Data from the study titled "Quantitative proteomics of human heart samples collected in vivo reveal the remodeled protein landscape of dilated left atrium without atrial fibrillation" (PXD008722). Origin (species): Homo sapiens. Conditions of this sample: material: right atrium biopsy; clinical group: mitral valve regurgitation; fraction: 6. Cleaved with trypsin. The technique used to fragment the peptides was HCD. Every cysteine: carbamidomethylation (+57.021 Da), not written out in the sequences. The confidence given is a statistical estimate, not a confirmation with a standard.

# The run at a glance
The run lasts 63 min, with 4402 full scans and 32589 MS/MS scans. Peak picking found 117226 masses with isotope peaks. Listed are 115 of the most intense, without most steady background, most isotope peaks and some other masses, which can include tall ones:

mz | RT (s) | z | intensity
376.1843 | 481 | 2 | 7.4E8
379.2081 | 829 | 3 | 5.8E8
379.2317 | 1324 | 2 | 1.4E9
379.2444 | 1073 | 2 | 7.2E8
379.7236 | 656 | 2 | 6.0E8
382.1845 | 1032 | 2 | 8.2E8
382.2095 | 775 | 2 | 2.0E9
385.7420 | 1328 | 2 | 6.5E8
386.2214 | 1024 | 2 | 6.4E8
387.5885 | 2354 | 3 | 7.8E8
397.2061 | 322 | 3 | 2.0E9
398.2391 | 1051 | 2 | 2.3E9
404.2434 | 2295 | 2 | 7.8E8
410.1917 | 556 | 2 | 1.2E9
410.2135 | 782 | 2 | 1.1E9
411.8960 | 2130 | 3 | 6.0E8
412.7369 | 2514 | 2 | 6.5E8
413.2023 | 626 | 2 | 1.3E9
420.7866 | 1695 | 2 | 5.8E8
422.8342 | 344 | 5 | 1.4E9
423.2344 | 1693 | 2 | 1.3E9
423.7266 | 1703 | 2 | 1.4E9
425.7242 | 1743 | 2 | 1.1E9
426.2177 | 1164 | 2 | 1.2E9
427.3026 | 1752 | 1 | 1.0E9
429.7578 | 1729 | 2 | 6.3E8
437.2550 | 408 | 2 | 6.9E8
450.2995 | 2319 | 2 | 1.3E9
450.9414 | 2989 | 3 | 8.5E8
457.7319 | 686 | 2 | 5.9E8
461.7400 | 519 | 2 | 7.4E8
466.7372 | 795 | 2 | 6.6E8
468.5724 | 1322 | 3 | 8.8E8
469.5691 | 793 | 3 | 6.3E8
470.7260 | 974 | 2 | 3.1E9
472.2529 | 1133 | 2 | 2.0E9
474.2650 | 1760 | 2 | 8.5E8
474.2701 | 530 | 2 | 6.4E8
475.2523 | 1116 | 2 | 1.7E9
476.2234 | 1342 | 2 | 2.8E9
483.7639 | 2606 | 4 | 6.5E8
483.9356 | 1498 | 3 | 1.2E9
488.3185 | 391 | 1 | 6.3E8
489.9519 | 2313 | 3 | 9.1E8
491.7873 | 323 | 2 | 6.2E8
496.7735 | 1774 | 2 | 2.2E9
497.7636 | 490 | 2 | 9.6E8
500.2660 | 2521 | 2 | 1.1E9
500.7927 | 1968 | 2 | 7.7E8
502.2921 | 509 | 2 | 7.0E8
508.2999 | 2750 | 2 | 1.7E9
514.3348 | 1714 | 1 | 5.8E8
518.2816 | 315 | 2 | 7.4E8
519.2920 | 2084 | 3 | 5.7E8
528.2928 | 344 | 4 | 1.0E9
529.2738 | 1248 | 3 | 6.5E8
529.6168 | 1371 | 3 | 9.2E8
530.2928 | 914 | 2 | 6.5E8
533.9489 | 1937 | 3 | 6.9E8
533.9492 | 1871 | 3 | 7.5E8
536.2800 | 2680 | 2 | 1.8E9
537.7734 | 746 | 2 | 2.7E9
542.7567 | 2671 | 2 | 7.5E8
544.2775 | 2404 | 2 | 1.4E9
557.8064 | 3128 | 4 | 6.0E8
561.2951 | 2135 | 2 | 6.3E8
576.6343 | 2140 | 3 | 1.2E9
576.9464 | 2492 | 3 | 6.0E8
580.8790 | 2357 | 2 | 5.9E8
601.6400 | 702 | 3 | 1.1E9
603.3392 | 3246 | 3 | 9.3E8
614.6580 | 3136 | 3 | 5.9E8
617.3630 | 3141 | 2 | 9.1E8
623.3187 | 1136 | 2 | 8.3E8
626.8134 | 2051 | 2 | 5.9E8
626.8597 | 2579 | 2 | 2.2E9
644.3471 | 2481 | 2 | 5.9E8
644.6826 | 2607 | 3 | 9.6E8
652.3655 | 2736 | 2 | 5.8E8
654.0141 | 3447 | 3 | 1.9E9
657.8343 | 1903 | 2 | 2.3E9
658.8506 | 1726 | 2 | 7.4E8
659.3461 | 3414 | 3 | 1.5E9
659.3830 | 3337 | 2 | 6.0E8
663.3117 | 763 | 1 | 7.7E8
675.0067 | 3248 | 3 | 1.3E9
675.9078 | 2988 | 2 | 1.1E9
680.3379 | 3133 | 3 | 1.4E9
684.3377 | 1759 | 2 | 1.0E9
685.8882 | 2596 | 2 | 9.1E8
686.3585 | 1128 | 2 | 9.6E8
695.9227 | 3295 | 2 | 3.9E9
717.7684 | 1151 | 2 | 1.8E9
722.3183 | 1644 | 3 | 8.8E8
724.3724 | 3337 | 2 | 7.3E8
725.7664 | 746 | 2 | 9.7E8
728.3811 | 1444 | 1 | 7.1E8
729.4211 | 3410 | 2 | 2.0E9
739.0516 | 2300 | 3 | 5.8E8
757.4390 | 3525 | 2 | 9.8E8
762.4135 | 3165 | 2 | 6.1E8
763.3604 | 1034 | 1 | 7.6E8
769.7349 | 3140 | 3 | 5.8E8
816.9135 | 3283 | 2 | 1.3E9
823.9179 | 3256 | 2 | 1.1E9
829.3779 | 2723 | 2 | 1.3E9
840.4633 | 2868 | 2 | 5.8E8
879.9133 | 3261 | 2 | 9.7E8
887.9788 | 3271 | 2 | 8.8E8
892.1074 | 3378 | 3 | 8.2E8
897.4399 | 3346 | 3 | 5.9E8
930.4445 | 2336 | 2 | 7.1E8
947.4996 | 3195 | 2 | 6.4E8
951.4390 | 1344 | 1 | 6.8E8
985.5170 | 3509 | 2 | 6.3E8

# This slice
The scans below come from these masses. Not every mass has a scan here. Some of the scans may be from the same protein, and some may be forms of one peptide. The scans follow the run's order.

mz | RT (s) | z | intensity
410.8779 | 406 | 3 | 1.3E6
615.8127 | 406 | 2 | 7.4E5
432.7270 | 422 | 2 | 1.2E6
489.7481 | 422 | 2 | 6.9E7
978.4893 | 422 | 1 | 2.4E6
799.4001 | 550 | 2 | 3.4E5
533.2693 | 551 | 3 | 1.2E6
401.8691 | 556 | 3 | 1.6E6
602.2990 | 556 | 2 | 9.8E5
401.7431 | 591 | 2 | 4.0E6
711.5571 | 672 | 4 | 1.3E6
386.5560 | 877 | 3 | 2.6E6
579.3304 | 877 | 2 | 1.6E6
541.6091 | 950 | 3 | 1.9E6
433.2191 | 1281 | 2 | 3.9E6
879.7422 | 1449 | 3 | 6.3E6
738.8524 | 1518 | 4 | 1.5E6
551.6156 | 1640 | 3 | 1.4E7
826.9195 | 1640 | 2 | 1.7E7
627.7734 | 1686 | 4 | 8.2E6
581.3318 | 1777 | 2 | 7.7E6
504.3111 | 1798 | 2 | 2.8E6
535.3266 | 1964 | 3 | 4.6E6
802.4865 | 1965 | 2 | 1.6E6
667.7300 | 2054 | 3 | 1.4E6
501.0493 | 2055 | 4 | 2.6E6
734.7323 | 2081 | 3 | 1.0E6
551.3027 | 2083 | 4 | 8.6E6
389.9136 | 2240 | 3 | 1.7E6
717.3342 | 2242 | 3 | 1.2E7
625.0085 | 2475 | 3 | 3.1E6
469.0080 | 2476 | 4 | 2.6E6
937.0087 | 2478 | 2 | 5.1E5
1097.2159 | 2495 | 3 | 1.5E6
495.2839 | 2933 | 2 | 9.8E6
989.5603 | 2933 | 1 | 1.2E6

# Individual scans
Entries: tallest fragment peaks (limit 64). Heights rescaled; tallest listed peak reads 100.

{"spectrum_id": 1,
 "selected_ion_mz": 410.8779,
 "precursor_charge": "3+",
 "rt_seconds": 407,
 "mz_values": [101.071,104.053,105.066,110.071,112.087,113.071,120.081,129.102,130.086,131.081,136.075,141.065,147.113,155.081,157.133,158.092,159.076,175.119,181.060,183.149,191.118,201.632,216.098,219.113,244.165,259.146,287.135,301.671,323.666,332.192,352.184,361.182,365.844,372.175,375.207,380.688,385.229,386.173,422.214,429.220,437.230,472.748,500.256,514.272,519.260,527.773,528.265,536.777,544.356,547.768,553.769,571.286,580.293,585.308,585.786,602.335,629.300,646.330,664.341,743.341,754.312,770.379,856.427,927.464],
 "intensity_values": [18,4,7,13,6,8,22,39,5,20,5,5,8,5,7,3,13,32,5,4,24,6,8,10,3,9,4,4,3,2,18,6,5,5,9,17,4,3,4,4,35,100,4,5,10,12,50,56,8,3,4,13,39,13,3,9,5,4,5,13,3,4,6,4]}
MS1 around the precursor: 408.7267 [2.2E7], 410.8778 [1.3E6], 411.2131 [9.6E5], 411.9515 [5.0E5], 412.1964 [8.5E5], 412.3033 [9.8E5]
Proposed sequence: ASQALNERGER
Conf.: 0.99
From: Syntaxin-binding protein 6 (STXBP6, Q8NFX7)
Peaks accounted for: imm(Q) 101.071; imm(R-NH3) 112.087; a2 131.081; b2-H2O 141.065; y1-NH3 158.092; b2 159.076; y1 175.119; internal SQ 216.098; y4++ 259.146; b3 287.135; y5++ 323.666; y3 361.182; y6-NH3++ 372.175; y6++ 380.688; y7++ 437.230; y8++ 472.748; y4-NH3 500.256; y9-H2O++ 527.773; y9-NH3++ 528.265; y9++ 536.777; y10-H2O++ 571.286; y10++ 580.293; y5-NH3 629.300; y5 646.330; y6-NH3 743.341; y7-NH3 856.427; b9 927.464

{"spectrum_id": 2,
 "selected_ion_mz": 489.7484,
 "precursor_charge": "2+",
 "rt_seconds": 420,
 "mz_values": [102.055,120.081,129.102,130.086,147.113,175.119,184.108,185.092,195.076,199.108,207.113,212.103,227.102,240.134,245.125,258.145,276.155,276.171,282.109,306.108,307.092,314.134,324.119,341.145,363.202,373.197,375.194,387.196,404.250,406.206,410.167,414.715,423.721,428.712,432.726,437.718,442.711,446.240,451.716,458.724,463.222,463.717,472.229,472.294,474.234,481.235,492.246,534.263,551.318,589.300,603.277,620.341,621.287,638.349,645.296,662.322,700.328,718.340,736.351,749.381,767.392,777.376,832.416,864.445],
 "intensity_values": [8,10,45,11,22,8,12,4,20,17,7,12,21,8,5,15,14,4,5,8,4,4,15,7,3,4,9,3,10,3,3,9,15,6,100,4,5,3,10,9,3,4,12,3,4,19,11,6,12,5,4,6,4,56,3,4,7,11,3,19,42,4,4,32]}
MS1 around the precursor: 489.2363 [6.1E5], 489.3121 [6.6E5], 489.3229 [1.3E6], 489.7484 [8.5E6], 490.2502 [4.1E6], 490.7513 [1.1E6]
Proposed sequence: NPESFKEK
Conf.: 0.99
From: HIG1 domain family member 2A, mitochondrial (HIGD2A, Q9BW72)
Peaks accounted for: imm(E) 102.055; imm(F) 120.081; y1-H2O 129.102; y1-NH3 130.086; y1 147.113; a2 184.108; b2-NH3 195.076; internal PE-CO 199.108; b2 212.103; internal PE 227.102; y2-H2O 258.145; y2 276.155; internal FK 276.171; internal PES 314.134; b3-NH3 324.119; b3 341.145; internal SFK 363.202; y6-H2O++ 375.194; y3 404.250; b4-H2O 410.167; y7-H2O++ 423.721; y7++ 432.726; precursor-NH3++ 481.235; internal ESFK 492.246; y4 551.318; internal PESFK 589.300; y5-H2O 620.341; y5 638.349; internal PESFKE 718.340; y6-H2O 749.381; y6 767.392; y7 864.445

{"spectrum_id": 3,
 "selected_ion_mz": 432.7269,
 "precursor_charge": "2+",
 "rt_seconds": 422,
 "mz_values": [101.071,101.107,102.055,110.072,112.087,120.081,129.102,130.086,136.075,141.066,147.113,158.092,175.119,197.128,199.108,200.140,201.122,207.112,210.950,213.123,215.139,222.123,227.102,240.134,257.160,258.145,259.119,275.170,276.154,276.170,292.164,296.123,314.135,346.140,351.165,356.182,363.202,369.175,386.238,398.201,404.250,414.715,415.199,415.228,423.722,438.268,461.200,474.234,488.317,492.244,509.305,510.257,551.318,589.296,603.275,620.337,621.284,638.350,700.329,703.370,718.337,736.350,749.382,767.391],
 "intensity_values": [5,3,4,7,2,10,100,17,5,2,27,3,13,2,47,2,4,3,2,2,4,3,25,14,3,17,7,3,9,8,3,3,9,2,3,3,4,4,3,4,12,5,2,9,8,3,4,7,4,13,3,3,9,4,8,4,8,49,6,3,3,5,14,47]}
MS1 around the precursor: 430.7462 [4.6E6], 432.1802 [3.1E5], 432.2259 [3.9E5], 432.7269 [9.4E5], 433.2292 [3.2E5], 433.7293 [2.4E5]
Against scan 2, the neutral mass is about 114.04 Da lighter. The two peak together, so the shorter may have broken off the longer in the ion source. Recurring here: that scan's y1, y2, y3, y4, y5 and y6. Shifted by that mass: scan 2's b3 to 227.102 (b2 here).
Proposed sequence: PESFKEK
Conf.: 0.99
From: HIG1 domain family member 2A, mitochondrial (HIGD2A, Q9BW72)
Peaks accounted for: imm(K) 101.107; imm(E) 102.055; imm(F) 120.081; y1-H2O 129.102; y1-NH3 130.086; y1 147.113; a2 199.108; b2 227.102; y2-H2O 258.145; y2 276.154; internal FK 276.170; b3-H2O 296.123; b3 314.135; internal SFK 363.202; y3-H2O 386.238; y3 404.250; precursor-H2O++ 423.722; b4 461.200; internal ESFK 492.244; y4 551.318; b5 589.296; y5-H2O 620.337; y5 638.350; b6-H2O 700.329; b6 718.337; y6-H2O 749.382; y6 767.391

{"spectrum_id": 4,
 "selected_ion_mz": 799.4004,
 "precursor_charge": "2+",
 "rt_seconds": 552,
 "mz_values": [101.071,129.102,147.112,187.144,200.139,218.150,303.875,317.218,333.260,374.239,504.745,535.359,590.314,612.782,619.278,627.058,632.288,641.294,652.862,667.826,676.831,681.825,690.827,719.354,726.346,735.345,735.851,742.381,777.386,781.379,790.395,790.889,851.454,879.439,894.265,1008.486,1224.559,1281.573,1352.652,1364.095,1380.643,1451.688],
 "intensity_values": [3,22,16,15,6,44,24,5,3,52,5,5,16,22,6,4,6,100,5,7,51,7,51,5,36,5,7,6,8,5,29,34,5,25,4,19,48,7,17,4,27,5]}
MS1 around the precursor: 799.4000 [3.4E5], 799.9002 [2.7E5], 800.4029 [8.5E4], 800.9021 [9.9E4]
Proposed sequence: TLQNREHETN[Deamidated]GVAK
Conf.: 0.99
From: Signal transducer and activator of transcription 1-alpha/beta (STAT1, P42224)
Peaks accounted for: imm(Q) 101.071; y1-H2O 129.102; y1 147.112; a2 187.144; y2-H2O 200.139; y2 218.150; y3 317.218; y4 374.239; b8++ 504.745; y6 590.314; b10++ 612.782; b11-H2O++ 632.288; b11++ 641.294; b12-H2O++ 681.825; b12++ 690.827; y7 719.354; b13++ 726.346; b6 742.381; precursor-H2O++ 790.395; precursor-NH3++ 790.889; b7 879.439; b8 1008.486; b10 1224.559; b11 1281.573; a12 1352.652; b12 1380.643; b13 1451.688

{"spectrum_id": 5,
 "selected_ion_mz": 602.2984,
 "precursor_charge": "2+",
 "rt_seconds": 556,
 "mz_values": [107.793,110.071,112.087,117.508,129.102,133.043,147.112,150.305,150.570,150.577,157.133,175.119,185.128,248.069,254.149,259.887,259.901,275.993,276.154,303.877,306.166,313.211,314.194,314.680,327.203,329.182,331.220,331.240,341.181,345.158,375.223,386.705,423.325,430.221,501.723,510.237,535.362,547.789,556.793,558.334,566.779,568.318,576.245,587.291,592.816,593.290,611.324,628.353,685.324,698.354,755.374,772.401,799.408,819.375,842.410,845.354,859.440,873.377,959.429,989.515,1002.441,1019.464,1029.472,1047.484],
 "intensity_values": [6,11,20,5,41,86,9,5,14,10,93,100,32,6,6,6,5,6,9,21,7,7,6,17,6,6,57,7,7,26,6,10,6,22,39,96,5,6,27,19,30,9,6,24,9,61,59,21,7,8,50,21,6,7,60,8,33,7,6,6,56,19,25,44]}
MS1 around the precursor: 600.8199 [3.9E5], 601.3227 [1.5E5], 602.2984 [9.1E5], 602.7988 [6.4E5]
Proposed sequence: ALCSGSPAERR
Conf.: 0.99
From: Thymidine phosphorylase (TYMP, P19971)
Peaks accounted for: imm(R-NH3) 112.087; imm(C(cam)) 133.043; a2 157.133; y1 175.119; b2 185.128; internal CS 248.069; y5-NH3++ 306.166; y2-H2O 313.211; y2-NH3 314.194; y5++ 314.680; y2 331.220; b3 345.158; y7++ 386.705; y8++ 430.221; y9-NH3++ 501.723; y9++ 510.237; y10++ 566.779; b6 576.245; precursor-H2O++ 593.290; y5-NH3 611.324; y5 628.353; y6-NH3 698.354; y7-NH3 755.374; y7 772.401; y8-NH3 842.410; y8 859.440; b9 873.377; y9-NH3 1002.441; y9 1019.464; b10 1029.472

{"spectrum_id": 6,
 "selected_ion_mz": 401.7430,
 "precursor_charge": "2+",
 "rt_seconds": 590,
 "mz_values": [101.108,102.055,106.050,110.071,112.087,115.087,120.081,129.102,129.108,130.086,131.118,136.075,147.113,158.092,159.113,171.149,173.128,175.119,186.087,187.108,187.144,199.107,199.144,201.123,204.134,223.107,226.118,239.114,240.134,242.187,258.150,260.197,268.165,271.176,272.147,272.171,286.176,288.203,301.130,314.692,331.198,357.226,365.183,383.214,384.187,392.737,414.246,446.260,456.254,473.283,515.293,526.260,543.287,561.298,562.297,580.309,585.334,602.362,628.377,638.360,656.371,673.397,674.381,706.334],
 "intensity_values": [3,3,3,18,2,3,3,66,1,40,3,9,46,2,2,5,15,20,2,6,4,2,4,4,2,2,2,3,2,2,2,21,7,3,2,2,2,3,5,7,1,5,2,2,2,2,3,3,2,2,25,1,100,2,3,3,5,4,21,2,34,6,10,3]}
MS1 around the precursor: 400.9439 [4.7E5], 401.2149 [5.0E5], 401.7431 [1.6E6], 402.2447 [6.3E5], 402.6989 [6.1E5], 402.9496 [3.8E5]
Proposed sequence: SLRGELK
Conf.: 0.95
From: 5-formyltetrahydrofolate cyclo-ligase (MTHFS, P49914)
Peaks accounted for: imm(K) 101.108; imm(E) 102.055; imm(R-NH3) 112.087; y1-H2O 129.102; y1-NH3 130.086; y1 147.113; a2 173.128; b2 201.123; y2-H2O 242.187; y2 260.197; b5++ 272.147; b3 357.226; precursor-H2O++ 392.737; b4 414.246; y4 446.260; internal LRGE 456.254; a5 515.293; b5-NH3 526.260; b5 543.287; y5-NH3 585.334; y5 602.362; a6 628.377; b6-H2O 638.360; b6 656.371

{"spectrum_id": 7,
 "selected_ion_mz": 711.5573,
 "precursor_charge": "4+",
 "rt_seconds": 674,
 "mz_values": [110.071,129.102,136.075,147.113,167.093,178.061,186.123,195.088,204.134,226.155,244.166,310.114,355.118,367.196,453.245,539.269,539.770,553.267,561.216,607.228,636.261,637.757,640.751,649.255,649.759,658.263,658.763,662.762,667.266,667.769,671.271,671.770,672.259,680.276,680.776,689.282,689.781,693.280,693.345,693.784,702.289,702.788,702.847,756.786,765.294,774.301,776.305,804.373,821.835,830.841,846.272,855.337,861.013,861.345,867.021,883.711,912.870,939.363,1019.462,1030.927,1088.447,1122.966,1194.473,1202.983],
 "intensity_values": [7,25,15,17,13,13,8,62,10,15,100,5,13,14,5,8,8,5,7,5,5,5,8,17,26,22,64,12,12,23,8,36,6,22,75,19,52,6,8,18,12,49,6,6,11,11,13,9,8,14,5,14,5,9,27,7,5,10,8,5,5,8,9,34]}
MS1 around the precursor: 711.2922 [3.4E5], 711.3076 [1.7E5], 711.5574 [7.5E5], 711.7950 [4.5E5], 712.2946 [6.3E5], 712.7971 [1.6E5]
Proposed sequence: GHCANSCERGDTTTLYSQGGHGHDPK selected as M+1
Conf.: 0.90
From: Latent-transforming growth factor beta-binding protein 2 (LTBP2, Q14767)
Peaks accounted for: imm(H) 110.071; y1-H2O 129.102; imm(Y) 136.075; y1 147.113; a2 167.093; b3++ 178.061; b2 195.088; y2-H2O 226.155; y2 244.166; internal GHD 310.114; b3 355.118; y5 553.267; b18+++ 680.276; b14-H2O++ 765.294; b14++ 774.301; y8 804.373; b15-H2O++ 821.835; b15++ 830.841; b24+++ 867.021; y10 1019.462

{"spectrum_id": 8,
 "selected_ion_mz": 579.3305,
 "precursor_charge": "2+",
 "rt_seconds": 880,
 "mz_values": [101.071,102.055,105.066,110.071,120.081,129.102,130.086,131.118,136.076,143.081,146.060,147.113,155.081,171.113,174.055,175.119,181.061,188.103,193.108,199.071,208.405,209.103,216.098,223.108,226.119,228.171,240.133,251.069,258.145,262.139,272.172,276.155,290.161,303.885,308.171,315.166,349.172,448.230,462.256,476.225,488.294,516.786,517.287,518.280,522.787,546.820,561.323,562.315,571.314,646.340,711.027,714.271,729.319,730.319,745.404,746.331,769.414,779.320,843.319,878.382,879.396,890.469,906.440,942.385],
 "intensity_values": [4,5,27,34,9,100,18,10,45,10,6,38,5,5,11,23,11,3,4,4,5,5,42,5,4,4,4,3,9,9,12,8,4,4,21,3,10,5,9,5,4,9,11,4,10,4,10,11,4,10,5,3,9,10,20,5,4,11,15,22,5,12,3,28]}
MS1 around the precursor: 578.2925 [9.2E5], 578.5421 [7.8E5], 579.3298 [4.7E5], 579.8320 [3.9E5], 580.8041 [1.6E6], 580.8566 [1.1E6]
Proposed sequence: LGNKVQELEK
Conf.: 0.99
From: Syntaxin-4 (STX4, Q12846)
Peaks accounted for: imm(Q) 101.071; imm(E) 102.055; y1-H2O 129.102; y1-NH3 130.086; y1 147.113; b2 171.113; y2-H2O 258.145; y2 276.155; y4 518.280; y9++ 522.787; y5 646.340; y6 745.404; b7 769.414

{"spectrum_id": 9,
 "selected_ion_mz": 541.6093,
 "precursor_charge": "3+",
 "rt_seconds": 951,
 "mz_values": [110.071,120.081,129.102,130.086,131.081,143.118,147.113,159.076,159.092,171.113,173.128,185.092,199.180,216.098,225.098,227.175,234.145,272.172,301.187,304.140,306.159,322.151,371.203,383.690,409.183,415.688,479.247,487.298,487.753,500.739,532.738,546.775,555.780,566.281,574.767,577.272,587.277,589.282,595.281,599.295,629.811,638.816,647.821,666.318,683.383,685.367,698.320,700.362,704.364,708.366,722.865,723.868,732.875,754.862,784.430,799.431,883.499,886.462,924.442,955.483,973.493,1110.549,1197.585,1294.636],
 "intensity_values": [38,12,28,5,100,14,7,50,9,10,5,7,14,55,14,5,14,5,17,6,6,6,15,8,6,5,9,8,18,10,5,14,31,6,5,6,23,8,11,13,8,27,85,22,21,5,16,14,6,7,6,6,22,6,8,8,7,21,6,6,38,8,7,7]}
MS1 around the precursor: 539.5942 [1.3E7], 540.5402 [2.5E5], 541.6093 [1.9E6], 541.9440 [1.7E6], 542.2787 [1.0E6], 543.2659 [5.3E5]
Proposed sequence: SAGLPSHSSVISQ[Deamidated]HSK
Conf.: 0.98
From: Alpha-ketoglutarate dehydrogenase component 4 (KGD4, P82909)
Peaks accounted for: imm(H) 110.071; y1-H2O 129.102; y1-NH3 130.086; a2 131.081; internal GL-CO 143.118; y1 147.113; b2 159.076; internal GL 171.113; internal PS 185.092; b3 216.098; internal SH 225.098; y2 234.145; internal PSH-H2O 304.140; internal PSH 322.151; y3 371.203; internal PSHS 409.183; y10-H2O++ 546.775; y10++ 555.780; y5 587.277; internal PSHSSV 595.281; y11++ 599.295; y12-H2O++ 638.816; y12++ 647.821; y6 700.362; y13++ 704.364; y14-H2O++ 723.868; y14++ 732.875; y7 799.431; y8 886.462; y9-H2O 955.483; y9 973.493; y10 1110.549; y11 1197.585; y12 1294.636

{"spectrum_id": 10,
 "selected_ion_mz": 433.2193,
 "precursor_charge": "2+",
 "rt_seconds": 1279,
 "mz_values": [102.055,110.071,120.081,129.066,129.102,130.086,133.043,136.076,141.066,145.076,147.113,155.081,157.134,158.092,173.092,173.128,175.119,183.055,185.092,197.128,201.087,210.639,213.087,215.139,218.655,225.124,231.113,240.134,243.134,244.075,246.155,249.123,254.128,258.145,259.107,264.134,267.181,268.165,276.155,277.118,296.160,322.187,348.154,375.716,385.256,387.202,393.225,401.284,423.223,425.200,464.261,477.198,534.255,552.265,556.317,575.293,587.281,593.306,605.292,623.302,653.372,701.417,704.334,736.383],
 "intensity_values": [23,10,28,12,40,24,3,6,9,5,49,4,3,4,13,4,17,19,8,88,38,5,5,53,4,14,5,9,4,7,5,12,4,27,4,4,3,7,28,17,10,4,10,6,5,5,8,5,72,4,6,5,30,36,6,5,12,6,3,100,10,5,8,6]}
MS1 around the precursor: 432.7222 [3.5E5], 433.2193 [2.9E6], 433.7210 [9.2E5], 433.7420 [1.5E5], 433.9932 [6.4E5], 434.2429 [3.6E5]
Proposed sequence: ELAEFEK
Conf.: 0.99
From: Thialysine N-epsilon-acetyltransferase (SAT2, Q96F10)
Peaks accounted for: a1 102.055; imm(F) 120.081; y1-H2O 129.102; y1-NH3 130.086; y1 147.113; internal AE-CO 173.092; internal AE 201.087; a2 215.139; b2-H2O 225.124; b2 243.134; internal EF-CO 249.123; y2-H2O 258.145; internal EF-H2O 259.107; y2 276.155; internal EF 277.118; b3-H2O 296.160; internal AEF 348.154; y3 423.223; b4-H2O 425.200; internal AEFE 477.198; y4-H2O 534.255; y4 552.265; y5-H2O 605.292; y5 623.302; y6 736.383

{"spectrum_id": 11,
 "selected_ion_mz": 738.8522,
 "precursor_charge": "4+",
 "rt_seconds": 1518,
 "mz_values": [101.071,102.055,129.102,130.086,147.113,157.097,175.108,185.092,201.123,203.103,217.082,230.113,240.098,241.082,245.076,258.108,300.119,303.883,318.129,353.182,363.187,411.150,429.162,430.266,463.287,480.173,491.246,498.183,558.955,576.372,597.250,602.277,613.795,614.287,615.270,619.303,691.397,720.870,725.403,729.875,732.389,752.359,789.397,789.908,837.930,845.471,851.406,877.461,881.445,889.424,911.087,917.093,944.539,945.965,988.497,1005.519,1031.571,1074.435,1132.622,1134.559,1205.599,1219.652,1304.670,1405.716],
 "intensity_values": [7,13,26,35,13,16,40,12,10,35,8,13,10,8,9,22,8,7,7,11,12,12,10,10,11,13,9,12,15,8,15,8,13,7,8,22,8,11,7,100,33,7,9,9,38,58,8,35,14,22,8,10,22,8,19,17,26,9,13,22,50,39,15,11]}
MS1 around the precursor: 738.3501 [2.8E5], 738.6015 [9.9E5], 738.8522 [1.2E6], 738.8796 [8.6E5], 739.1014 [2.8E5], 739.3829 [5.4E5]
Proposed sequence: TTDEGAKNNEESPTATVAEQGEDITSKK selected as M+2
Conf.: 0.99
From: Peptidyl-prolyl cis-trans isomerase FKBP5 (FKBP5, Q13451)
Peaks accounted for: imm(Q) 101.071; imm(E) 102.055; y1-H2O 129.102; y1-NH3 130.086; y1 147.113; a2 175.108; b2-H2O 185.092; internal TV 201.123; b2 203.103; internal TD 217.082; internal EQ-CO 230.113; internal EQ-H2O 240.098; internal DE 245.076; internal EQ 258.108; b3-H2O 300.119; b3 318.129; b4-H2O 429.162; internal ITSK 430.266; y4 463.287; y16+++ 558.955; y5 576.372; y6 691.397; y14-H2O++ 729.875; y15++ 789.397; y16++ 837.930; y8 877.461; y17++ 881.445; y18++ 945.965; y9-NH3 988.497; y9 1005.519; y10 1134.559; y11 1205.599; y12 1304.670; y13 1405.716

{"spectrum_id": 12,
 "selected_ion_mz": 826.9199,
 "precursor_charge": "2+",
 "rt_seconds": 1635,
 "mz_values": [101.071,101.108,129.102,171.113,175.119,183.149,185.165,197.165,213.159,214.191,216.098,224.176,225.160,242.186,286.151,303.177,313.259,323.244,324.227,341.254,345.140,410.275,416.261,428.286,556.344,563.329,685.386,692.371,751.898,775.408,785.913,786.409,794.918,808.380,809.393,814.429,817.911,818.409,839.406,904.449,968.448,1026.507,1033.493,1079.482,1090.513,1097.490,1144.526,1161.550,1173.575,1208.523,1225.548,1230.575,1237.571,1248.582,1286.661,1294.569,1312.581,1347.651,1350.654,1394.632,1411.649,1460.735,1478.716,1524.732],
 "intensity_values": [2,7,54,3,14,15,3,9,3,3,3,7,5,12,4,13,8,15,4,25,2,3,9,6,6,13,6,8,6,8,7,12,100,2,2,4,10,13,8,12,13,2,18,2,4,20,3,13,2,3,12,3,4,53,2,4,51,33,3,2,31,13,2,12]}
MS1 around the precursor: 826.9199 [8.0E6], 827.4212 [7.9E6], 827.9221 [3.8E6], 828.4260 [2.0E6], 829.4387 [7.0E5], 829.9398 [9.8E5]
Proposed sequence: KLVSQEEM[Oxidation]EFIQR
Conf.: 0.99
From: Alpha-ketoglutarate dehydrogenase component 4 (KGD4, P82909)
Peaks accounted for: imm(Q) 101.071; a1 101.108; y1 175.119; internal LV-CO 185.165; internal LV 213.159; a2 214.191; internal SQ 216.098; b2-H2O 224.176; b2-NH3 225.160; b2 242.186; y2-NH3 286.151; y2 303.177; a3 313.259; b3-H2O 323.244; b3-NH3 324.227; b3 341.254; internal SQE 345.140; b4-H2O 410.275; y3 416.261; b4 428.286; b5 556.344; y4 563.329; b6 685.386; y5 692.371; y6-CH4SO 775.408; precursor-CH4SO++ 794.918; b7 814.429; precursor-H2O++ 817.911; precursor-NH3++ 818.409; y6 839.406; y7-CH4SO 904.449; y7 968.448; b9-CH4SO 1026.507; y8-CH4SO 1033.493; y8-H2O 1079.482; b9 1090.513; y8 1097.490; y9-CH4SO 1161.550; b10-CH4SO 1173.575; y9-NH3 1208.523; y9 1225.548; b10 1237.571; y10-CH4SO 1248.582; b11-CH4SO 1286.661; y10-H2O 1294.569; y10 1312.581; y11-CH4SO 1347.651; b11 1350.654; y11-NH3 1394.632; y11 1411.649; y12-CH4SO 1460.735; b12 1478.716; y12 1524.732

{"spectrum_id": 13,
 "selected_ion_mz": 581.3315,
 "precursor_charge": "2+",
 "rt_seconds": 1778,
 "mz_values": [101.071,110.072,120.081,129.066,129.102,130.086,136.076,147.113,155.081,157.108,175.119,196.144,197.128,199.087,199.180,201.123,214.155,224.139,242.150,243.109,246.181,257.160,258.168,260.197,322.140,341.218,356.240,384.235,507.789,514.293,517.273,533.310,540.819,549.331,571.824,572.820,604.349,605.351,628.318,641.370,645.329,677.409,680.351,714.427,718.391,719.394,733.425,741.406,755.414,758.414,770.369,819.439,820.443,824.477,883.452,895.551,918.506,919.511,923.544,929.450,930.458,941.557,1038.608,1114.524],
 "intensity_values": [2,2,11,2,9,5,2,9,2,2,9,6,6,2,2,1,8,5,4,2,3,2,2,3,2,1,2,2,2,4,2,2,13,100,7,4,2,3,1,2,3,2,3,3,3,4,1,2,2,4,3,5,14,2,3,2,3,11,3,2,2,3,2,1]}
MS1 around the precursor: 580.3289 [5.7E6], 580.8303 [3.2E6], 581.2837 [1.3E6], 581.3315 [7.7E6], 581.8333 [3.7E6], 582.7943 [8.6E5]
Proposed sequence: RNIPM[Oxidation]LFVR
Conf.: 0.90
From: U6 snRNA-associated Sm-like protein LSm3 (LSM3, P62310)
Peaks accounted for: imm(F) 120.081; y1-H2O 157.108; y1 175.119; y2-NH3 257.160; a3 356.240; b3 384.235; precursor-CH4SO++ 549.331; precursor-NH3++ 572.820; b5 628.318; b6-CH4SO 677.409; y6-CH4SO 714.427; b6 741.406; b7-CH4SO 824.477; b8-CH4SO 923.544; y8-CH4SO 941.557

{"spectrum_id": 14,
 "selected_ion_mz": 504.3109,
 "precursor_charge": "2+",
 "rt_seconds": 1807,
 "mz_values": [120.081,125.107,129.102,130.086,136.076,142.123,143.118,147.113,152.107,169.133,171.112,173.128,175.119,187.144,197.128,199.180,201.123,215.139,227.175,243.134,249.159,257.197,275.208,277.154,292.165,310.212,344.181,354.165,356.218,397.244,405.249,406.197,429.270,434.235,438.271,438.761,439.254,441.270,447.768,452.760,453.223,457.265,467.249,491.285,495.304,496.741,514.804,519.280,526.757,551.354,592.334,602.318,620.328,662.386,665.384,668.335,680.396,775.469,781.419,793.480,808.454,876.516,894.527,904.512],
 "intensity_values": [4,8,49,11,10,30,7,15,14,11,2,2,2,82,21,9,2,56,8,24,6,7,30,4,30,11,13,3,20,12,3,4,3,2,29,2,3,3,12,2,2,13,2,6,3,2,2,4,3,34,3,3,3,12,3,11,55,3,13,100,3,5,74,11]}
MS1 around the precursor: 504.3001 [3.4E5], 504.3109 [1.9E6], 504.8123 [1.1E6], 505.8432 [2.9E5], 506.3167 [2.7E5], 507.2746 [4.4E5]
Proposed sequence: ITLYLKEK
Conf.: 0.65
Other contenders: ITLYLEKK (0.25); TLLEIPPPK (0.05)
From: Interferon alpha-2 (IFNA2, P01563), if the peptide is right
Fragments explained for the first candidate: y1-H2O 129.102; y1-NH3 130.086; imm(Y) 136.076; y1 147.113; a2 187.144; b2-H2O 197.128; b2 215.139; internal LY-CO 249.159; internal LY 277.154; b3-H2O 310.212; y6++ 397.244; internal YLK 405.249; y7-H2O++ 438.761; y7-NH3++ 439.254; y7++ 447.768; b4 491.285; precursor-H2O++ 495.304; y5-H2O 662.386; y5 680.396; y6-H2O 775.469; y6 793.480; y7-H2O 876.516; y7 894.527

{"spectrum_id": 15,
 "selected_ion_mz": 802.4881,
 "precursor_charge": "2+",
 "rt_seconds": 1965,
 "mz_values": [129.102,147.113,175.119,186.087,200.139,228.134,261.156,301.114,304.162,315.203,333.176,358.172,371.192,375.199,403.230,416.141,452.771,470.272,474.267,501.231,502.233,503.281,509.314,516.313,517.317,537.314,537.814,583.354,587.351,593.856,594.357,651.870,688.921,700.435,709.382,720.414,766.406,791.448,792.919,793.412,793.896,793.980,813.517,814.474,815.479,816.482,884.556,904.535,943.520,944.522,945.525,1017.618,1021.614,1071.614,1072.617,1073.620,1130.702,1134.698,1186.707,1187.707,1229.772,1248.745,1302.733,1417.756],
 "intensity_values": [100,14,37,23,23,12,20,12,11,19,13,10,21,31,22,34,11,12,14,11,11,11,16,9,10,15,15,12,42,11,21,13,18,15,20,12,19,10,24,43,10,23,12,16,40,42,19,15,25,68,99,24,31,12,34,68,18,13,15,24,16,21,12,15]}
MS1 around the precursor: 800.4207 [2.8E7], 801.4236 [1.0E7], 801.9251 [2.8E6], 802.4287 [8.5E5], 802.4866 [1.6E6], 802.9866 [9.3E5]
Proposed sequence: NLKNLHALILVNNK
Conf.: 0.99
From: Decorin (DCN, P07585)
Peaks accounted for: y1-H2O 129.102; y1 147.113; a2 200.139; b2 228.134; y2 261.156; y3-NH3 358.172; y3 375.199; b8++ 452.771; b4 470.272; y4 474.267; b9++ 509.314; b5 583.354; y5 587.351; y12++ 688.921; y6 700.435; b6 720.414; b7 791.448; y7 813.517; y8 884.556; b8 904.535; b9 1017.618; y9 1021.614; b10 1130.702; y10 1134.698; b11 1229.772; y11 1248.745

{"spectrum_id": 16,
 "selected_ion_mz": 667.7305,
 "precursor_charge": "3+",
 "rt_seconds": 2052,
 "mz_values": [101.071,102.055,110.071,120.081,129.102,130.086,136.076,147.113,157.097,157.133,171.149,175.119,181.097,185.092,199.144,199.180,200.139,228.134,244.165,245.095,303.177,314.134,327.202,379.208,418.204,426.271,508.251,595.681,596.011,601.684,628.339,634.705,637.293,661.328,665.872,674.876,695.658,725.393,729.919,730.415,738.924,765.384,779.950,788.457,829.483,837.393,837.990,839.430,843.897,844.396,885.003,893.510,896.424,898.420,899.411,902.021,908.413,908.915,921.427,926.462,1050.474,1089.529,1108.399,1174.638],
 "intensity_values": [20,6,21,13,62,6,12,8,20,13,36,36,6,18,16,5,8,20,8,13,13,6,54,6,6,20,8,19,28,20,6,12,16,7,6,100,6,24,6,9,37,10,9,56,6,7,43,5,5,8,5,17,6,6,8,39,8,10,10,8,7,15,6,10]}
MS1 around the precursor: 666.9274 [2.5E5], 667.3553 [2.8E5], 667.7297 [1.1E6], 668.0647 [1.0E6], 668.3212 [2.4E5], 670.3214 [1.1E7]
Proposed sequence: VVQVVKPHTPLIRFPDR
Conf.: 0.90
From: Alpha-ketoglutarate dehydrogenase component 4 (KGD4, P82909)
Peaks accounted for: imm(Q) 101.071; imm(H) 110.071; imm(F) 120.081; a2 171.149; y1 175.119; b2 199.144; internal VQ-CO 200.139; internal VQ 228.134; b3 327.202; b4 426.271; y15+++ 601.684; y16+++ 634.705; y11-H2O++ 665.872; y11++ 674.876; y12-H2O++ 729.919; y12-NH3++ 730.415; y12++ 738.924; y13-NH3++ 779.950; y13++ 788.457; y14-NH3++ 829.483; y14++ 837.990; y15-NH3++ 893.510; y15++ 902.021

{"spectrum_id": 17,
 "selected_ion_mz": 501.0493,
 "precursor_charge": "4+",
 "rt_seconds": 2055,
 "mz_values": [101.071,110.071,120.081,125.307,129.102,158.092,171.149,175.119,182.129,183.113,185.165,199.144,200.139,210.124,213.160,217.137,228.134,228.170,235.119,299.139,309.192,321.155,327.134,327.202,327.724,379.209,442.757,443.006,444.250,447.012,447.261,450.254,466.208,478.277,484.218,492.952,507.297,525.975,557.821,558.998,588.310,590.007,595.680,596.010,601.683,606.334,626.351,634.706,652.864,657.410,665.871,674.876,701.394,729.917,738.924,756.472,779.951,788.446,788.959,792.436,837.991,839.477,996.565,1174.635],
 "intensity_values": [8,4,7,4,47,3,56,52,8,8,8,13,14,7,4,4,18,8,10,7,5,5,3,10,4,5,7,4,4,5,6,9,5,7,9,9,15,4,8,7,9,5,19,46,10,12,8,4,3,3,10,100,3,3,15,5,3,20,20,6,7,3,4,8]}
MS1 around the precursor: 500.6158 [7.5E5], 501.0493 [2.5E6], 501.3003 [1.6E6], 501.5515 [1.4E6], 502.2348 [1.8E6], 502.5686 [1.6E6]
Same neutral mass as scan 16, at another charge and at about the same time. Recurring here: that scan's b2, b3, y1, y11++, y12++, y14++, y15+++ and y16+++.
Proposed sequence: VVQVVKPHTPLIRFPDR
Conf.: 0.99
From: Alpha-ketoglutarate dehydrogenase component 4 (KGD4, P82909)
Peaks accounted for: imm(Q) 101.071; imm(H) 110.071; imm(F) 120.081; y1-NH3 158.092; a2 171.149; y1 175.119; b2 199.144; internal VQ-CO 200.139; internal VQ 228.134; internal VK 228.170; internal PH 235.119; b3-H2O 309.192; b3 327.202; y11+++ 450.254; y12+++ 492.952; y8++ 507.297; y13+++ 525.975; y9++ 557.821; y14+++ 558.998; y15+++ 601.683; y10++ 626.351; y16+++ 634.706; y11-H2O++ 665.871; y11++ 674.876; y12-H2O++ 729.917; y12++ 738.924; y13-NH3++ 779.951; y14++ 837.991; y8-NH3 996.565

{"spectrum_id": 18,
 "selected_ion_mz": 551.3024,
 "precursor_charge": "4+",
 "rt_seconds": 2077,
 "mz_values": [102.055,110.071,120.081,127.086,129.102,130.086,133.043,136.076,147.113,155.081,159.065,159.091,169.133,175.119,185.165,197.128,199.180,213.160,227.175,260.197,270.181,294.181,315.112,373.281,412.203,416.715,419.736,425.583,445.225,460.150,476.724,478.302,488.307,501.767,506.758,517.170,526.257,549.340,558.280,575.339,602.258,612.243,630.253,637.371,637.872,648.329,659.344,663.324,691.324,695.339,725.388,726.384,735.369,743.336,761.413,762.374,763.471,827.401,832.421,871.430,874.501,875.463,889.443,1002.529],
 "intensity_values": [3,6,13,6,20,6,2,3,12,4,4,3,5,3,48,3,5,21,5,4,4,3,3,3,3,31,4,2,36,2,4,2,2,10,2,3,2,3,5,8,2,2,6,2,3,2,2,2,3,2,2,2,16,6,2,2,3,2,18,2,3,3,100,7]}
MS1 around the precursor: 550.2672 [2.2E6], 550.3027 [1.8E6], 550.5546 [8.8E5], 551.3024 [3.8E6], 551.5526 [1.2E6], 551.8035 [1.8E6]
Proposed sequence: RCLQHQEVKPYTLALAFK
Conf.: 0.90
From: 5-formyltetrahydrofolate cyclo-ligase (MTHFS, P49914)
Peaks accounted for: imm(E) 102.055; imm(H) 110.071; imm(F) 120.081; y1-H2O 129.102; y1-NH3 130.086; imm(C(cam)) 133.043; imm(Y) 136.076; y1 147.113; y2 294.181; b6++ 412.203; b7++ 476.724; y4 478.302; b8++ 526.257; y5 549.340; b4 558.280; b5 695.339; b12-NH3++ 762.374; y7 763.471

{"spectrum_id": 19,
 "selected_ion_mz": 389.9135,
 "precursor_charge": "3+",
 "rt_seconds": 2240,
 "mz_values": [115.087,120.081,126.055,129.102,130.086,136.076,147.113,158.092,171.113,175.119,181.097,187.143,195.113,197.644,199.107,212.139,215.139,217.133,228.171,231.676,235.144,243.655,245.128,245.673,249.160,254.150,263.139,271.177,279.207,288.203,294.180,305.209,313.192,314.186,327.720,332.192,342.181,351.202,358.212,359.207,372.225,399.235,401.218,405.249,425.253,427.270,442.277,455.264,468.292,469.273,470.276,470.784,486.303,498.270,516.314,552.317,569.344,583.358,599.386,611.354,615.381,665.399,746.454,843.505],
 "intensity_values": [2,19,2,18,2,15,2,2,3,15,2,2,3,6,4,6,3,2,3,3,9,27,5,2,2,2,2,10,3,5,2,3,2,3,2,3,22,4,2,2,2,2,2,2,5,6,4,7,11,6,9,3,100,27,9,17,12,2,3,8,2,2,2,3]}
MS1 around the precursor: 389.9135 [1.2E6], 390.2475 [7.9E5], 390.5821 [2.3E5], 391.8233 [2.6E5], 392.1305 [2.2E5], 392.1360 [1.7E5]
Proposed sequence: VKPPFIPTIR
Conf.: 0.98
From: Serine/threonine-protein kinase N2 (PKN2, Q16513)
Peaks accounted for: imm(F) 120.081; y1-NH3 158.092; internal PT-CO 171.113; y1 175.119; internal PT-H2O 181.097; internal TI-CO 187.143; internal PP 195.113; internal PT 199.107; internal TI 215.139; internal PF-CO 217.133; b2 228.171; y4-NH3++ 235.144; y4++ 243.655; internal PF 245.128; y2-NH3 271.177; y2 288.203; internal PPF 342.181; internal PFI 358.212; y3-NH3 372.225; b4-NH3 405.249; internal PPFI 455.264; y4-H2O 468.292; y4-NH3 469.273; internal KPPF 470.276; y8++ 470.784; y4 486.303; b5-NH3 552.317; b5 569.344; y5 599.386; b6-NH3 665.399; y6 746.454; y7 843.505

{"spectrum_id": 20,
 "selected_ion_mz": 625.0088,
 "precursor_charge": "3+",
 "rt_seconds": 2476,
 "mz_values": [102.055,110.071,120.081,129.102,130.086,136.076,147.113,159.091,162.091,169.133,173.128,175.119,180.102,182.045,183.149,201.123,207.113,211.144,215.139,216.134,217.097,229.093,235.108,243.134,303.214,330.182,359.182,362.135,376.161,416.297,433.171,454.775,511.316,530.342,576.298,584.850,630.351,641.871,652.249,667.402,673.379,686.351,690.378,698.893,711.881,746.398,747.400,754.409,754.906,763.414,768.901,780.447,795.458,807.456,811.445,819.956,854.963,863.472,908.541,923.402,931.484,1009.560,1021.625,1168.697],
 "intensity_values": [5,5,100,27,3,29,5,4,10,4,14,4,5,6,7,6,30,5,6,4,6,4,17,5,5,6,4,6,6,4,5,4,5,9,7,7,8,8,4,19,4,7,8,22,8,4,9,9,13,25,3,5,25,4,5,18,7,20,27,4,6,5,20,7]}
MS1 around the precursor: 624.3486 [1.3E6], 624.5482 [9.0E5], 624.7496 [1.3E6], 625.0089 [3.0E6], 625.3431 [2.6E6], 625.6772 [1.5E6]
Proposed sequence: FSLENNFLLQHNIRK
Conf.: 0.99
From: Signal transducer and activator of transcription 1-alpha/beta (STAT1, P42224)
Peaks accounted for: imm(E) 102.055; imm(H) 110.071; imm(F) 120.081; y1-H2O 129.102; y1-NH3 130.086; y1 147.113; internal SL-CO 173.128; internal SL 201.123; a2 207.113; internal LE-CO 215.139; b2-H2O 217.097; internal NN 229.093; b2 235.108; internal LE 243.134; y2 303.214; b3-H2O 330.182; internal NNF 376.161; y3 416.297; y7++ 454.775; y8++ 511.316; y4 530.342; y9++ 584.850; y10++ 641.871; y5 667.402; y11-NH3++ 690.378; y11++ 698.893; y12-H2O++ 754.409; y12-NH3++ 754.906; y12++ 763.414; y6 795.458; y13-NH3++ 811.445; y13++ 819.956; y14++ 863.472; y7 908.541; y8 1021.625; y9 1168.697

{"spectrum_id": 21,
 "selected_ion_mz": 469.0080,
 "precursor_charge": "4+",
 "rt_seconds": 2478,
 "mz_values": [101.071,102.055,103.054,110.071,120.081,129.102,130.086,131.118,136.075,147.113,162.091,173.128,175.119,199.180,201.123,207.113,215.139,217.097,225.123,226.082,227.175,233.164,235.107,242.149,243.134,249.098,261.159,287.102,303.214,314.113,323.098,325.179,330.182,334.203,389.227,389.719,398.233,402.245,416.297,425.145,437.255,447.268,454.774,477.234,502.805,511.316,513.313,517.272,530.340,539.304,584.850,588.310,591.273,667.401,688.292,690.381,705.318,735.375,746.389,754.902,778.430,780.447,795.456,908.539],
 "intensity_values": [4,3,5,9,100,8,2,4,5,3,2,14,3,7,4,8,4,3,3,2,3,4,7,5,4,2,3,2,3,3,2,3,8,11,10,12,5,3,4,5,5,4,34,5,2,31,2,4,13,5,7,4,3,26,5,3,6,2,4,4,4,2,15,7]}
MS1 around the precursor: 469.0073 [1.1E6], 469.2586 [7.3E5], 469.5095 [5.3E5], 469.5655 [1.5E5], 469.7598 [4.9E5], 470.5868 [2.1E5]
Same neutral mass as scan 20, at another charge and at about the same time. The peaks in common include scan 20's y3, y4, y5, y6, y7, y7++, y8++ and y9++.
Proposed sequence: FSLENNFLLQHNIRK
Conf.: 0.99
From: Signal transducer and activator of transcription 1-alpha/beta (STAT1, P42224)
Peaks accounted for: imm(Q) 101.071; imm(E) 102.055; imm(H) 110.071; imm(F) 120.081; y1-H2O 129.102; y1-NH3 130.086; y1 147.113; internal SL-CO 173.128; internal LL-CO 199.180; internal SL 201.123; a2 207.113; internal LE-CO 215.139; b2-H2O 217.097; internal LE-H2O 225.123; internal LL 227.175; internal FL-CO 233.164; b2 235.107; internal LQ 242.149; internal LE 243.134; internal FL 261.159; y2 303.214; b3-H2O 330.182; y5++ 334.203; y6-NH3++ 389.719; y6++ 398.233; y3 416.297; y7++ 454.774; b4 477.234; y8-NH3++ 502.805; y8++ 511.316; y4-NH3 513.313; y4 530.340; y9++ 584.850; b5 591.273; y5 667.401; b6-NH3 688.292; y11-NH3++ 690.381; b6 705.318; y12-NH3++ 754.902; y6-NH3 778.430; y6 795.456; y7 908.539

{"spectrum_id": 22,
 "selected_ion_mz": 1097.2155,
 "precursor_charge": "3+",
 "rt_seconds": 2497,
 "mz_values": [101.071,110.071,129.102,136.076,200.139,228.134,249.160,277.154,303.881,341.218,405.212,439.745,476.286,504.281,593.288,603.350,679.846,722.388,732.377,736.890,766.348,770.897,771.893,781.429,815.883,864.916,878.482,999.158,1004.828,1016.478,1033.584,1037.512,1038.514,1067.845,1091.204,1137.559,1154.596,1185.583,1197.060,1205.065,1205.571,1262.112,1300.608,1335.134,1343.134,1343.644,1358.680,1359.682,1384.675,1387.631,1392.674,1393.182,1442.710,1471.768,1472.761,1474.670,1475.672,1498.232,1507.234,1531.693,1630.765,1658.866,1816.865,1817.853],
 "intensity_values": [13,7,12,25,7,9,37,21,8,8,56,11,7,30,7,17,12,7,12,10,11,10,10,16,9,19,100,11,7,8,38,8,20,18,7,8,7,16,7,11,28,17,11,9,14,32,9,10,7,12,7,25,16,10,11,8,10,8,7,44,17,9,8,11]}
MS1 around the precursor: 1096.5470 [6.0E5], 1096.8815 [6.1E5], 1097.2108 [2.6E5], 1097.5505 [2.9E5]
Proposed sequence: YIQVVYLHNNNISVVGSSDFCPPGHNTKK selected as M+2
Conf.: 0.98
From: Decorin (DCN, P07585)
Peaks accounted for: imm(Q) 101.071; imm(H) 110.071; y1-H2O 129.102; imm(Y) 136.076; internal QV-CO 200.139; internal QV 228.134; a2 249.160; b2 277.154; internal IQV 341.218; b3 405.212; y8++ 439.745; a4 476.286; b4 504.281; y10++ 593.288; b5 603.350; b11++ 679.846; y14++ 766.348; b13-H2O++ 770.897; y7 781.429; y15++ 815.883; y8 878.482; y9 1038.514; y10 1185.583; b21-NH3++ 1197.060; y22++ 1205.065; b21++ 1205.571; y11 1300.608; y24++ 1343.134; y24++ 13C 1343.644; b11 1358.680; b11 13C 1359.682; y12 1387.631; y25++ 1392.674; y25++ 13C 1393.182; b12 1471.768; b12 13C 1472.761; y13 1474.670; y13 13C 1475.672; y14 1531.693; y15 1630.765; y17 1816.865; y17 13C 1817.853

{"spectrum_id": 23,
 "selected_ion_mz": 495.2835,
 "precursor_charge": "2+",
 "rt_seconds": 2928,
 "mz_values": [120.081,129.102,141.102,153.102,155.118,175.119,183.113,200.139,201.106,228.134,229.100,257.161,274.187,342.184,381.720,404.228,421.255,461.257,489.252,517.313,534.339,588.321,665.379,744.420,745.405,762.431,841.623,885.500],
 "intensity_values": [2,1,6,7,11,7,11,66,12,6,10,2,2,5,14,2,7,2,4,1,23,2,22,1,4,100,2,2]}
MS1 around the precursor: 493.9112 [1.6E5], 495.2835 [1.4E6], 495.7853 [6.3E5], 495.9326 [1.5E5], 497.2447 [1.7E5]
Proposed sequence: NIPMLFVR
Conf.: 0.99
From: U6 snRNA-associated Sm-like protein LSm3 (LSM3, P62310)
Peaks accounted for: imm(F) 120.081; y1 175.119; a2 200.139; internal PM-CO 201.106; b2 228.134; internal PM 229.100; y2-NH3 257.161; y2 274.187; internal IPM 342.184; y6++ 381.720; y3-NH3 404.228; y3 421.255; internal PMLF 489.252; y4-NH3 517.313; y4 534.339; internal PMLFV 588.321; y5 665.379; y6-NH3 745.405; y6 762.431

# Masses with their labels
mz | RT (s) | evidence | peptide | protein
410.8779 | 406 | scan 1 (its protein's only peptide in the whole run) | ASQALNERGER | STXBP6 (rests on one peptide)
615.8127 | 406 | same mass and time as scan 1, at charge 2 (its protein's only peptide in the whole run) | ASQALNERGER | STXBP6 (rests on one peptide)
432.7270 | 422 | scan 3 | PESFKEK | HIGD2A
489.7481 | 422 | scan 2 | NPESFKEK | HIGD2A
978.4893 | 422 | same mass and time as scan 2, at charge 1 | NPESFKEK | HIGD2A
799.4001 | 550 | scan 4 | TLQNREHETN[Deamidated]GVAK | STAT1
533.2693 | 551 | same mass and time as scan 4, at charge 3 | TLQNREHETN[Deamidated]GVAK | STAT1
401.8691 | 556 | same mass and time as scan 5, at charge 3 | ALCSGSPAERR | TYMP
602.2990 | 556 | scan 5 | ALCSGSPAERR | TYMP
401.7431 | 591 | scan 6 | SLRGELK | MTHFS
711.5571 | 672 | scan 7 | GHCANSCERGDTTTLYSQGGHGHDPK selected as M+1 | LTBP2
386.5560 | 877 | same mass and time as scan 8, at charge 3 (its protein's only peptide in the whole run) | LGNKVQELEK | STX4 (rests on one peptide)
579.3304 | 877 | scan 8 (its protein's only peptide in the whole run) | LGNKVQELEK | STX4 (rests on one peptide)
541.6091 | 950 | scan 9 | SAGLPSHSSVISQ[Deamidated]HSK | KGD4
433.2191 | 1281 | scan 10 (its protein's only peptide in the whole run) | ELAEFEK | SAT2 (rests on one peptide)
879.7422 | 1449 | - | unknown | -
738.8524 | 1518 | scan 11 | TTDEGAKNNEESPTATVAEQGEDITSKK selected as M+2 | FKBP5
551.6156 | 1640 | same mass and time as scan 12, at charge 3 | KLVSQEEM[Oxidation]EFIQR | KGD4
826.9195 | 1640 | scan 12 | KLVSQEEM[Oxidation]EFIQR | KGD4
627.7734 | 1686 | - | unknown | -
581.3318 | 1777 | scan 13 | RNIPM[Oxidation]LFVR | LSM3
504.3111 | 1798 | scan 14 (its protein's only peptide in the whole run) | ITLYLKEK (uncertain) | IFNA2, if the peptide is right (rests on one peptide)
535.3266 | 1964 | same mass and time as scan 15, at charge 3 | NLKNLHALILVNNK | DCN
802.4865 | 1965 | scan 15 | NLKNLHALILVNNK | DCN
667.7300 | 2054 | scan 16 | VVQVVKPHTPLIRFPDR | KGD4
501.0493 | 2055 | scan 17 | VVQVVKPHTPLIRFPDR | KGD4
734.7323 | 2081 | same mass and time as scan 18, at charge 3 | RCLQHQEVKPYTLALAFK | MTHFS
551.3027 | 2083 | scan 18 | RCLQHQEVKPYTLALAFK | MTHFS
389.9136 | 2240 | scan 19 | VKPPFIPTIR | PKN2
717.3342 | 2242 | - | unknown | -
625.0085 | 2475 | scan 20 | FSLENNFLLQHNIRK | STAT1
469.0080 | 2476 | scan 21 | FSLENNFLLQHNIRK | STAT1
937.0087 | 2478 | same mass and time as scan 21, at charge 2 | FSLENNFLLQHNIRK | STAT1
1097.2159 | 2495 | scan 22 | YIQVVYLHNNNISVVGSSDFCPPGHNTKK selected as M+2 | DCN
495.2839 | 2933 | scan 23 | NIPMLFVR | LSM3
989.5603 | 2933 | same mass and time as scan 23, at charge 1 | NIPMLFVR | LSM3

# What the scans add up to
- Scans 2 and 3: 2 peptides of HIG1 domain family member 2A, mitochondrial (HIGD2A, Q9BW72). These scans cover residues 31-38 of its 106 residues.
- Scans 4, 20 and 21: 2 peptides of Signal transducer and activator of transcription 1-alpha/beta (STAT1, P42224). These scans cover residues 71-85 and 176-189 of its 750 residues.
- Scans 6 and 18: 2 peptides of 5-formyltetrahydrofolate cyclo-ligase (MTHFS, P49914). These scans cover residues 12-18 and 159-176 of its 203 residues.
- Scans 9, 12, 16 and 17: 3 peptides of Alpha-ketoglutarate dehydrogenase component 4 (KGD4, P82909). These scans cover residues 12-28, 42-57 and 87-99 of its 103 residues.
- Scans 13 and 23: 2 peptides of U6 snRNA-associated Sm-like protein LSm3 (LSM3, P62310). These scans cover residues 80-88 of its 102 residues.
- Scans 15 and 22: 2 peptides of Decorin (DCN, P07585). These scans cover residues 103-116 and 293-321 of its 359 residues.